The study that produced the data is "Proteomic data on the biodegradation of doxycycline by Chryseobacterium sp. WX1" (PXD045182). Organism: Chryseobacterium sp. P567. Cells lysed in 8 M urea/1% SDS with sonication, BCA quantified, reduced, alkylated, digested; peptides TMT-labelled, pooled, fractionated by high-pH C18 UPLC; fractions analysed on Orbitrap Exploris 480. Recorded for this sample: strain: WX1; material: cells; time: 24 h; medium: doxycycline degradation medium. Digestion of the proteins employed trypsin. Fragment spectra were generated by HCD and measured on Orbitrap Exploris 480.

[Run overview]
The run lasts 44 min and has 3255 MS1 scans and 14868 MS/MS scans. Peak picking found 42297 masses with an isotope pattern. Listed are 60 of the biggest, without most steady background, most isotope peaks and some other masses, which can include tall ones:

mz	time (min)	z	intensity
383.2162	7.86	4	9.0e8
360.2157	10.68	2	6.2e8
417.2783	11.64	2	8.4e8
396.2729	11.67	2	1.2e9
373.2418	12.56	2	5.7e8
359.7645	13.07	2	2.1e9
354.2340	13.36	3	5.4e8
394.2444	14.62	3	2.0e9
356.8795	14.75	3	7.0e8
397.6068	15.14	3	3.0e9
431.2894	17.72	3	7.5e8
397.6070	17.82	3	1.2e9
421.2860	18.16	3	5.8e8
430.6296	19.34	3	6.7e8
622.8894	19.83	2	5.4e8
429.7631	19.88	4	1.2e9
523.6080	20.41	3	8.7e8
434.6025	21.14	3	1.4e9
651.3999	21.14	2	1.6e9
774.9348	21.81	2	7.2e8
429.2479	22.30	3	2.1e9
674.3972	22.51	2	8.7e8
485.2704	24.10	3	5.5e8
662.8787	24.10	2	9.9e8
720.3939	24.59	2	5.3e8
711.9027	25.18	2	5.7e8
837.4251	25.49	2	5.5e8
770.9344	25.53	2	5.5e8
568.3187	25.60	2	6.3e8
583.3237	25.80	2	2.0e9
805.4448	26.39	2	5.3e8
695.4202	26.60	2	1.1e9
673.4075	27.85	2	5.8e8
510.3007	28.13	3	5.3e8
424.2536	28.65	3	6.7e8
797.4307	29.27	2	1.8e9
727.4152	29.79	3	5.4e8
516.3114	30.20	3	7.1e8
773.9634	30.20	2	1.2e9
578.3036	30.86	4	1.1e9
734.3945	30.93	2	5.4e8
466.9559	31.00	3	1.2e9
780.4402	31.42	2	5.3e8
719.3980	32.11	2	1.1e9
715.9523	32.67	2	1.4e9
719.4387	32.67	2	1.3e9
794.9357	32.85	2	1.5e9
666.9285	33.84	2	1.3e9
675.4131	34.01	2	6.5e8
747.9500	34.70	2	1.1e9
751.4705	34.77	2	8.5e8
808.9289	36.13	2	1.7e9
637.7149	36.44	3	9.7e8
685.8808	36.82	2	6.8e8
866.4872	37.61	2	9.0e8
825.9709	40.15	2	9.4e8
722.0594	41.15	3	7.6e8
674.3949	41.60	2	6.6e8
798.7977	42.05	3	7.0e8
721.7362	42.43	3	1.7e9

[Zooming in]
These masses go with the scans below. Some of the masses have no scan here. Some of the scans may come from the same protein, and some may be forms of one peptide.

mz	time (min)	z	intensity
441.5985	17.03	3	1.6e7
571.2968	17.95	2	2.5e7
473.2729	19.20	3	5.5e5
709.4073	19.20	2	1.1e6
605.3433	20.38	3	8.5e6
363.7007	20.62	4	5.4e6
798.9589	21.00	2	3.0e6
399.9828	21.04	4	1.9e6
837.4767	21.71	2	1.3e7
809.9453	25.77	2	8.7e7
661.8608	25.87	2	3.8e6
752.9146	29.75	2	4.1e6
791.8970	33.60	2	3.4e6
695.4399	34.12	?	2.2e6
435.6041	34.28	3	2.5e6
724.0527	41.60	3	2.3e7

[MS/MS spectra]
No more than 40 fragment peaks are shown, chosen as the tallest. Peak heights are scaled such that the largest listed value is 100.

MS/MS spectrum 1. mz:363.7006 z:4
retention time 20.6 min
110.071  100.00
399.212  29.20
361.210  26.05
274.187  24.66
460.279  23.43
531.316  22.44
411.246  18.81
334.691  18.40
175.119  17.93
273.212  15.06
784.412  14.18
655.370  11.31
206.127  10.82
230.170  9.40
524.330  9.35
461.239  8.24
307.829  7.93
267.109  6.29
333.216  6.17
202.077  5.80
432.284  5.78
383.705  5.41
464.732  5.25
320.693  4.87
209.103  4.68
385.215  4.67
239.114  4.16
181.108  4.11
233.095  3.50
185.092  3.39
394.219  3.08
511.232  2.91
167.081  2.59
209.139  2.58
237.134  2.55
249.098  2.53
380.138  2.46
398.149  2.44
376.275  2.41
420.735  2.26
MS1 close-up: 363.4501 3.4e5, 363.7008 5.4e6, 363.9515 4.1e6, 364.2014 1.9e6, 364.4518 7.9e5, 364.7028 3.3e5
Candidates:
1. (+229.16)-MVAHEMLHVR (confident)
Source protein: Uncharacterized protein (EU348_18650, A0A411DRV2, Chryseobacterium indologenes)
Ions assigned:
* 110.071 = Imm-H
* 399.212 = b5++
* 361.210 = b1+
* 274.187 = y2+
* 460.279 = b2+
* 531.316 = b3+
* 411.246 = y3+
* 334.691 = b4++
* 175.119 = y1+
* 784.412 = y6+
* 655.370 = y5+
* 206.127 = y3++
* 230.170 = whole tag
* 524.330 = y4+
* 461.239 = y7++
* 307.829 = y7+++
* 267.109 = internal HE
* 333.216 = a1+
* 432.284 = a2+
* 383.705 = y6-H2O++
* 464.732 = b6++
* 209.103 = internal AH
* 239.114 = internal HE-CO
* 181.108 = internal AH-CO
* 394.219 = y3-NH3+
* 511.232 = internal HEML
* 209.139 = internal HV-CO
* 237.134 = internal HV
* 249.098 = internal HE-H2O
* 380.138 = internal HEM-H2O
* 398.149 = internal HEM

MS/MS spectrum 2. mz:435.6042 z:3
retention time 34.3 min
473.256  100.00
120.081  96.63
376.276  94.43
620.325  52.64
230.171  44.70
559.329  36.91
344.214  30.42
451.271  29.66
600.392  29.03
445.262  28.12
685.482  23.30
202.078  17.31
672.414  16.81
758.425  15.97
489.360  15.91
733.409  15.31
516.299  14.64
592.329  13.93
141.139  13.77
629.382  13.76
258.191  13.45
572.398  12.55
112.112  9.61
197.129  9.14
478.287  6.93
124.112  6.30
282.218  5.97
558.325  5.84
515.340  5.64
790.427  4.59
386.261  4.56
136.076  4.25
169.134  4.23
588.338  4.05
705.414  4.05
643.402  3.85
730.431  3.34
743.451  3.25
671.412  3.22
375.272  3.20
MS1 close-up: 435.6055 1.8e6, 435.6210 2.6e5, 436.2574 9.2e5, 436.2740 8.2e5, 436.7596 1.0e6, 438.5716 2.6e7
Candidates:
1. (+229.16)-NEFLT(-18.01)LK(+229.16) (fairly confident)
Source protein: Pyridoxal phosphate homeostasis protein (EU348_21550, A0A411DT85, Chryseobacterium indologenes)
Ions assigned:
* 473.256 = b2+
* 120.081 = Imm-F
* 376.276 = y1+
* 620.325 = b3+
* 230.171 = whole tag
* 344.214 = b1+
* 445.262 = a2+
* 685.482 = y4+
* 489.360 = y2+
* 733.409 = b4+
* 592.329 = a3+
* 572.398 = y3+
* 197.129 = internal LT(-18.01)
* 169.134 = internal LT(-18.01)-CO
* 705.414 = a4+

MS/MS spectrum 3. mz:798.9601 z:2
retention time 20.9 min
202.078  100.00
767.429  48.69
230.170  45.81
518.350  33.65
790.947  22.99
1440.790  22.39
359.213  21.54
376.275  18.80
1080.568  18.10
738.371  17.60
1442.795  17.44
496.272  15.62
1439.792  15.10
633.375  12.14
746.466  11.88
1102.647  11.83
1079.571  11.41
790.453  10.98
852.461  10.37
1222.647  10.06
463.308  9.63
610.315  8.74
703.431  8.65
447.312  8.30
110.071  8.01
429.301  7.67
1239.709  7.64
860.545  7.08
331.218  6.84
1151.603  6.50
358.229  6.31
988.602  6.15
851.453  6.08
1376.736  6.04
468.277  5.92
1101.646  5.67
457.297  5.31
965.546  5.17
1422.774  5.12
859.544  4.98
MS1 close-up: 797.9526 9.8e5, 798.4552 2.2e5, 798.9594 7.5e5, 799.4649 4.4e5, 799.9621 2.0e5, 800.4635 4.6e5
Candidates:
1. (+229.16)-EHNQILDAAK(+229.16) (confident)
Source protein: Uncharacterized protein (EU348_18650, A0A411DRV2, Chryseobacterium indologenes)
Ions assigned:
* 230.170 = whole tag
* 518.350 = y3+
* 359.213 = b1+
* 376.275 = y1+
* 738.371 = b4+
* 496.272 = b2+
* 633.375 = y4+
* 746.466 = y5+
* 1079.571 = b7+
* 790.453 = precursor-NH3++
* 610.315 = b3+
* 447.312 = y2+
* 110.071 = Imm-H
* 429.301 = y2-H2O+
* 331.218 = a1+
* 851.453 = b5+
* 468.277 = a2+
* 1101.646 = y8+
* 859.544 = y6+

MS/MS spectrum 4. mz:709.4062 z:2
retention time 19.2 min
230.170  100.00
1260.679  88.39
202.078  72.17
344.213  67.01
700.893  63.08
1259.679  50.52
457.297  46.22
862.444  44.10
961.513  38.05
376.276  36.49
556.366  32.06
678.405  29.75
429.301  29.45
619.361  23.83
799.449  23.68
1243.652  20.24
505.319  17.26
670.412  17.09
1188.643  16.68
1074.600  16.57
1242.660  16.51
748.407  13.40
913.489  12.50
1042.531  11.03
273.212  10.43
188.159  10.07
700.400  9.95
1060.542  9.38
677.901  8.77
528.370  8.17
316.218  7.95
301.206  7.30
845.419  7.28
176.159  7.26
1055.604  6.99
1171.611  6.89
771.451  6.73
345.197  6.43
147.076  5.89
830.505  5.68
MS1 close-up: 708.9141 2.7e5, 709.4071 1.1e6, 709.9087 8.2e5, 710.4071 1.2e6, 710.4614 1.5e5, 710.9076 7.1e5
Candidates:
1. (+229.16)-NIVNENEK(+229.16) (confident)
Source protein: Thioredoxin (EU348_21305, A0A411DT56, Chryseobacterium indologenes)
Ions assigned:
* 230.170 = whole tag
* 344.213 = b1+
* 700.893 = precursor-NH3++
* 457.297 = b2+
* 862.444 = y5+
* 961.513 = y6+
* 376.276 = y1+
* 556.366 = b3+
* 429.301 = a2+
* 619.361 = y3+
* 799.449 = b5+
* 505.319 = y2+
* 670.412 = b4+
* 1074.600 = y7+
* 748.407 = y4+
* 913.489 = b6+
* 1042.531 = b7+
* 700.400 = precursor-H2O++
* 528.370 = a3+
* 316.218 = a1+
* 845.419 = y5-NH3+
* 771.451 = a5+

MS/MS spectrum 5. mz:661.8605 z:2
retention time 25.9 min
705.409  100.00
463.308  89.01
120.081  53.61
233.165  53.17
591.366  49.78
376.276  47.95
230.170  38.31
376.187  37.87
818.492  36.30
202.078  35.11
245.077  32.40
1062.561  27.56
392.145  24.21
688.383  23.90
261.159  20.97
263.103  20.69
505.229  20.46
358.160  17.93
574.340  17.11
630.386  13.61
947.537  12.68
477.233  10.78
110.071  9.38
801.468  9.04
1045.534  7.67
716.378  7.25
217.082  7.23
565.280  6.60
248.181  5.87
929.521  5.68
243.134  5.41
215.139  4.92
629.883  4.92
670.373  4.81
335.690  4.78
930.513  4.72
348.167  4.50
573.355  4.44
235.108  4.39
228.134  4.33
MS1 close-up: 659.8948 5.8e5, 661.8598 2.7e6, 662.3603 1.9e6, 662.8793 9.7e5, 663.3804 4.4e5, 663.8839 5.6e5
Candidates:
1. LFDELNQSK(+229.16) (confident)
Source protein: Pyridoxal phosphate homeostasis protein (EU348_21550, A0A411DT85, Chryseobacterium indologenes)
Ions assigned:
* 705.409 = y4+
* 463.308 = y2+
* 120.081 = Imm-F
* 233.165 = a2+
* 591.366 = y3+
* 376.276 = y1+
* 230.170 = whole tag
* 376.187 = b3+
* 818.492 = y5+
* 245.077 = internal DE
* 1062.561 = y7+
* 392.145 = internal FDE
* 688.383 = y4-NH3+
* 261.159 = b2+
* 263.103 = internal FD
* 505.229 = b4+
* 358.160 = internal DEL
* 574.340 = y3-NH3+
* 947.537 = y6+
* 477.233 = a4+
* 801.468 = y5-NH3+
* 1045.534 = y7-NH3+
* 217.082 = internal DE-CO
* 929.521 = y6-H2O+
* 243.134 = internal EL
* 215.139 = internal EL-CO
* 930.513 = y6-NH3+
* 573.355 = y3-H2O+
* 235.108 = internal FD-CO
* 228.134 = internal LN

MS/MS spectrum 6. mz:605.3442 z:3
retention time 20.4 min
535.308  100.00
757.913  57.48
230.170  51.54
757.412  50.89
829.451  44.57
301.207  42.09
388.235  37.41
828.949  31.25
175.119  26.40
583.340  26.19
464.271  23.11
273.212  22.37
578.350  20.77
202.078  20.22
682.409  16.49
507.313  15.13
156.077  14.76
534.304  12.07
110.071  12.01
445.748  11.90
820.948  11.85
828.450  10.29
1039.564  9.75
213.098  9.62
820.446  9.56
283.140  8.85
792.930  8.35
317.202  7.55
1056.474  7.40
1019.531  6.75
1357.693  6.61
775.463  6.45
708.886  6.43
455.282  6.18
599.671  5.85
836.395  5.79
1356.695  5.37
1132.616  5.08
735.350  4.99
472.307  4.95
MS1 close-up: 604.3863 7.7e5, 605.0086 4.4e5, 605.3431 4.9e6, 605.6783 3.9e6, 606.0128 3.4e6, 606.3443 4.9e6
Candidates:
1. (+229.16)-APGQVIEDK(+229.16)NER (confident)
Source protein: Uncharacterized protein (EU348_18650, A0A411DRV2, Chryseobacterium indologenes)
Ions assigned:
* 757.913 = y11++ 13C
* 230.170 = whole tag
* 757.412 = y11++
* 301.207 = b1+
* 388.235 = y4++
* 175.119 = y1+
* 583.340 = b4+
* 273.212 = a1+
* 682.409 = b5+
* 445.748 = y5++
* 1039.564 = b8+
* 283.140 = internal PGQ
* 1019.531 = y6+
* 775.463 = y4+
* 708.886 = y10++
* 455.282 = b3+
* 599.671 = precursor-NH3+++
* 1132.616 = y7+

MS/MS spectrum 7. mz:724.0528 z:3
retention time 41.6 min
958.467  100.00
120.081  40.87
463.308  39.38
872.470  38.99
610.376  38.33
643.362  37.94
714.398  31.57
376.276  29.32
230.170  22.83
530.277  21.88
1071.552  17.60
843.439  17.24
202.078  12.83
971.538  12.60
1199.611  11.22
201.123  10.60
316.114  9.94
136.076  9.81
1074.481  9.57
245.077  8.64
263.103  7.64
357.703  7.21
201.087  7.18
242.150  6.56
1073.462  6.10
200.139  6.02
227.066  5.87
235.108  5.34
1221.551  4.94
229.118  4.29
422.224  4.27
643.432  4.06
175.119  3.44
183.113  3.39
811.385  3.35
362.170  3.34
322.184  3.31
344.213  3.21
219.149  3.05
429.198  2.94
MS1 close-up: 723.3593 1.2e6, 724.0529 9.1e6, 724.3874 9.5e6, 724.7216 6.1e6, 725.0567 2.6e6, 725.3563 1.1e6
Candidates:
1. (+229.16)-NGELAEDIQVFDFSK(+229.16) (confident)
Source protein: ABC transporter ATPase (EU348_13310, A0A411DP08, Chryseobacterium indologenes)
Ions assigned:
* 958.467 = b7+
* 120.081 = Imm-F
* 463.308 = y2+
* 872.470 = y5+
* 610.376 = y3+
* 643.362 = b4+
* 714.398 = b5+
* 376.276 = y1+
* 230.170 = whole tag
* 530.277 = b3+
* 1071.552 = b8+
* 843.439 = b6+
* 971.538 = y6+
* 1199.611 = b9+
* 201.123 = internal DI-CO
* 316.114 = internal AED
* 245.077 = internal ED
* 263.103 = internal FD
* 201.087 = internal AE
* 242.150 = internal IQ
* 227.066 = internal ED-H2O
* 235.108 = internal FS
* 229.118 = internal DI
* 362.170 = internal VFD
* 344.213 = b1+
* 429.198 = internal LAED

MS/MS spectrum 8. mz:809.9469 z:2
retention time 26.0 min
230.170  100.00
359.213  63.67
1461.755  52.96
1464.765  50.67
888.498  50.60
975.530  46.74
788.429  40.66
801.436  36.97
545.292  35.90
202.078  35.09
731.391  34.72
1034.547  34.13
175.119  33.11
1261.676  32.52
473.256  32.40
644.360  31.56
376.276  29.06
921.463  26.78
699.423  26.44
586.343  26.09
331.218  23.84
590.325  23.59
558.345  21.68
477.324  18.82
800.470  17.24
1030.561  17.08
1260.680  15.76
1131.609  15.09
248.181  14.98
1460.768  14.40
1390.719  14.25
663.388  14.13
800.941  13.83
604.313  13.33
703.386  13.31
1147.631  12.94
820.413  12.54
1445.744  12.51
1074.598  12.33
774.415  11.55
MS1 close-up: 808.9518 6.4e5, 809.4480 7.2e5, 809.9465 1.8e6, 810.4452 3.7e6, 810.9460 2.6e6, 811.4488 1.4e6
Candidates:
1. (+229.16)-EWVSPQGETK(+229.16) (confident)
Source protein: DUF3127 domain-containing protein (EG352_14685, A0AAD0YTX8, Chryseobacterium indologenes)
Ions assigned:
* 230.170 = whole tag
* 359.213 = b1+
* 888.498 = y6+
* 975.530 = y7+
* 801.436 = precursor-NH3++
* 545.292 = b2+
* 731.391 = b4+
* 644.360 = b3+
* 376.276 = y1+
* 331.218 = a1+
* 477.324 = y2+
* 1260.680 = y9+
* 663.388 = y4+
* 800.941 = precursor-H2O++
* 1074.598 = y8+
* 774.415 = y5-NH3+

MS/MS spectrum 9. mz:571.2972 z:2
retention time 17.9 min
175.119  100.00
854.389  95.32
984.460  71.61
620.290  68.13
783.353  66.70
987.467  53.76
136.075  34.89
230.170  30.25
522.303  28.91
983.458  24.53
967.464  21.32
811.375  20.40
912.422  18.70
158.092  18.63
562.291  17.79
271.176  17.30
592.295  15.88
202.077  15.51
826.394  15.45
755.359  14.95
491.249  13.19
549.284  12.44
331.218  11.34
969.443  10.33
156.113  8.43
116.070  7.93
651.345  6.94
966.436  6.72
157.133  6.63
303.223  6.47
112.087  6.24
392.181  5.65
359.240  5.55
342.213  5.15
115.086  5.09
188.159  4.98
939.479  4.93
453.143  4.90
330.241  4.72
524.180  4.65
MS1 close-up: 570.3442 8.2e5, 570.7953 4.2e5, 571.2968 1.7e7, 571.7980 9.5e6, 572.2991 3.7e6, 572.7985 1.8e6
Candidates:
1. (+229.16)-TC(+57.02)EYALR (confident)
Source protein: Rrf2 family transcriptional regulator (EG352_00840, A0A1Z3VZ29, Chryseobacterium indologenes)
Ions assigned:
* 175.119 = y1+
* 854.389 = b5+
* 620.290 = b3+
* 783.353 = b4+
* 136.075 = Imm-Y
* 230.170 = whole tag
* 522.303 = y4+
* 811.375 = y6+
* 158.092 = y1-NH3+
* 562.291 = precursor-H2O++
* 271.176 = y2-NH3+
* 592.295 = a3+
* 826.394 = a5+
* 755.359 = a4+
* 491.249 = b2+
* 331.218 = b1+
* 651.345 = y5+
* 303.223 = a1+
* 112.087 = Imm-R-NH3
* 359.240 = y3+
* 342.213 = y3-NH3+
* 453.143 = internal C(+57.02)EY
* 524.180 = internal C(+57.02)EYA

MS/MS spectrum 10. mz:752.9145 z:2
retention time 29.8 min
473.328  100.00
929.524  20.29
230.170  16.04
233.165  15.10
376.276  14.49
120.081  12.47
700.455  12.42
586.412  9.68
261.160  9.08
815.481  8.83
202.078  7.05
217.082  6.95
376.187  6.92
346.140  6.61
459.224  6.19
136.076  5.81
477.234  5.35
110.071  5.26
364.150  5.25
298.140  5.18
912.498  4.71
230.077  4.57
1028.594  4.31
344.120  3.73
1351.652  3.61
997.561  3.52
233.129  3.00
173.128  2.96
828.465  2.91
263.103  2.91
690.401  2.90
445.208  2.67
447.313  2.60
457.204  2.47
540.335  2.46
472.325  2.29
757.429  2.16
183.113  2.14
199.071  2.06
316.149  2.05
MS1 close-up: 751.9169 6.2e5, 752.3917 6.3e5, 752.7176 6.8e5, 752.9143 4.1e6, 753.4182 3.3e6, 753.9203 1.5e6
Candidates:
1. LFDTVNDNLPK(+229.16) (confident)
Source protein: DUF1801 domain-containing protein (EU348_05810, A0A411DK55, Chryseobacterium indologenes)
Ions assigned:
* 473.328 = y2+
* 929.524 = y6+
* 230.170 = whole tag
* 233.165 = a2+
* 376.276 = y1+
* 120.081 = Imm-F
* 700.455 = y4+
* 586.412 = y3+
* 261.160 = b2+
* 815.481 = y5+
* 217.082 = internal DT
* 376.187 = b3+
* 346.140 = internal FDT-H2O
* 459.224 = b4-H2O+
* 477.234 = b4+
* 364.150 = internal FDT
* 298.140 = internal DTV-H2O
* 912.498 = y6-NH3+
* 230.077 = internal ND
* 1028.594 = y7+
* 344.120 = internal NDN
* 263.103 = internal FD
* 457.204 = internal NDNL
* 199.071 = internal DT-H2O
* 316.149 = internal DTV

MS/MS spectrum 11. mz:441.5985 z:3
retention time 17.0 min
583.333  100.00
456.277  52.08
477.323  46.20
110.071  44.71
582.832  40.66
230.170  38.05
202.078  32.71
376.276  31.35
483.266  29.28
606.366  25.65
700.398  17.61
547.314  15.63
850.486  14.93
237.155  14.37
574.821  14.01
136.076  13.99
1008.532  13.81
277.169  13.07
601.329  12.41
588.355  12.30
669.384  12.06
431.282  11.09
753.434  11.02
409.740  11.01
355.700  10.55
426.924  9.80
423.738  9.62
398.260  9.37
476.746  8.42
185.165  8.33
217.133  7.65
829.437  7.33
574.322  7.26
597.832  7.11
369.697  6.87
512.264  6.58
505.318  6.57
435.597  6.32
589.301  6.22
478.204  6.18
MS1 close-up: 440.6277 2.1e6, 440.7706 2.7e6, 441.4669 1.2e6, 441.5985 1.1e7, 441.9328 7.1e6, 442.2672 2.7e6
Candidates:
1. (+229.16)-SRPFETK(+229.16) (confident)
Source protein: ABC transporter ATPase (EU348_13310, A0A411DP08, Chryseobacterium indologenes)
Ions assigned:
* 456.277 = b2-NH3+
* 477.323 = y2+
* 230.170 = whole tag
* 376.276 = y1+
* 606.366 = y3+
* 700.398 = b4-NH3+
* 850.486 = y5+
* 237.155 = b2++
* 277.169 = b3-NH3++
* 588.355 = y3-H2O+
* 753.434 = y4+
* 423.738 = b5++
* 829.437 = b5-NH3+
* 435.597 = precursor-H2O+++

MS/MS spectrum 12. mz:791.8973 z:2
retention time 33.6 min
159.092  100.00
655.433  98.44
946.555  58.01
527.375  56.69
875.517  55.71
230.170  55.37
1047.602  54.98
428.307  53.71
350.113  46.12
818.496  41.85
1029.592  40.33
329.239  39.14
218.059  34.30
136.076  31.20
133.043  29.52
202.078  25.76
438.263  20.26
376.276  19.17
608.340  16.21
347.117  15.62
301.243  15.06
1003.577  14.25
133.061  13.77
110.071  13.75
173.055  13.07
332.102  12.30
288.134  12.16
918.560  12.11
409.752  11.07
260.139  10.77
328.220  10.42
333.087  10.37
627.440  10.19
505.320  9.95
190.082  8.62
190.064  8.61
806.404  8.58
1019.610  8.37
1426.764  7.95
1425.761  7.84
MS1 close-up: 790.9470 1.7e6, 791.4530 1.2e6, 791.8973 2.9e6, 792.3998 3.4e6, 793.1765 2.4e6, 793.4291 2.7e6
Candidates:
1. (+229.16)-VVVQYGATWC(+57.02)GN (confident)
Source protein: Thioredoxin (EU348_21305, A0A411DT56, Chryseobacterium indologenes)
Ions assigned:
* 159.092 = Imm-W
* 655.433 = b4+
* 946.555 = b7+
* 527.375 = b3+
* 875.517 = b6+
* 230.170 = whole tag
* 1047.602 = b8+
* 428.307 = b2+
* 350.113 = y3+
* 818.496 = b5+
* 1029.592 = b8-H2O+
* 329.239 = b1+
* 218.059 = internal C(+57.02)G
* 136.076 = Imm-Y
* 133.043 = Imm-C(cam)
* 347.117 = internal WC(+57.02)
* 301.243 = a1+
* 133.061 = y1+
* 173.055 = y2-NH3+
* 332.102 = y3-H2O+
* 288.134 = internal TW
* 918.560 = a7+
* 260.139 = internal TW-CO
* 333.087 = y3-NH3+
* 627.440 = a4+
* 190.082 = y2+
* 190.064 = internal C(+57.02)G-CO
* 1019.610 = a8+

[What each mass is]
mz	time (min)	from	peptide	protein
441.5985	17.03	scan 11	(+229.16)-SRPFETK(+229.16)	ABC transporter ATPase (A0A411DP08)
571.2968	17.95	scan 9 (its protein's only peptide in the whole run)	(+229.16)-TC(+57.02)EYALR	Rrf2 family transcriptional regulator (A0A1Z3VZ29) (rests on one peptide)
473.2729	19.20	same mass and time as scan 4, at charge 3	(+229.16)-NIVNENEK(+229.16)	Thioredoxin (A0A411DT56)
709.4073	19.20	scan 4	(+229.16)-NIVNENEK(+229.16)	Thioredoxin (A0A411DT56)
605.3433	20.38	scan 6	(+229.16)-APGQVIEDK(+229.16)NER	Uncharacterized protein (A0A411DRV2)
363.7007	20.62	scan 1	(+229.16)-MVAHEMLHVR	Uncharacterized protein (A0A411DRV2)
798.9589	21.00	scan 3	(+229.16)-EHNQILDAAK(+229.16)	Uncharacterized protein (A0A411DRV2)
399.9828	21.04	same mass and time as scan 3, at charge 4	(+229.16)-EHNQILDAAK(+229.16)	Uncharacterized protein (A0A411DRV2)
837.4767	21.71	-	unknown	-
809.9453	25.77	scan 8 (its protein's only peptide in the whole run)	(+229.16)-EWVSPQGETK(+229.16)	DUF3127 domain-containing protein (A0AAD0YTX8) (rests on one peptide)
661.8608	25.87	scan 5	LFDELNQSK(+229.16)	Pyridoxal phosphate homeostasis protein (A0A411DT85)
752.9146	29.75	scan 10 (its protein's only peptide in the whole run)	LFDTVNDNLPK(+229.16)	DUF1801 domain-containing protein (A0A411DK55) (rests on one peptide)
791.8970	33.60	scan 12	(+229.16)-VVVQYGATWC(+57.02)GN	Thioredoxin (A0A411DT56)
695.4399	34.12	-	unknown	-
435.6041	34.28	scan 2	(+229.16)-NEFLT(-18.01)LK(+229.16)	Pyridoxal phosphate homeostasis protein (A0A411DT85)
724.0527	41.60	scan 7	(+229.16)-NGELAEDIQVFDFSK(+229.16)	ABC transporter ATPase (A0A411DP08)

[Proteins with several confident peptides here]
- Scans 1, 3 and 6: 3 peptides of Uncharacterized protein (EU348_18650, A0A411DRV2, Chryseobacterium indologenes). These scans cover residues 15-24, 82-91 and 94-105 of its 169 residues.
- Scans 2 and 5: 2 peptides of Pyridoxal phosphate homeostasis protein (EU348_21550, A0A411DT85, Chryseobacterium indologenes). These scans cover residues 165-171 and 173-181 of its 219 residues.
- Scans 4 and 12: 2 peptides of Thioredoxin (EU348_21305, A0A411DT56, Chryseobacterium indologenes). These scans cover residues 12-31 of its 102 residues.
- Scans 7 and 11: 2 peptides of ABC transporter ATPase (EU348_13310, A0A411DP08, Chryseobacterium indologenes). These scans cover residues 22-28 and 125-139 of its 162 residues.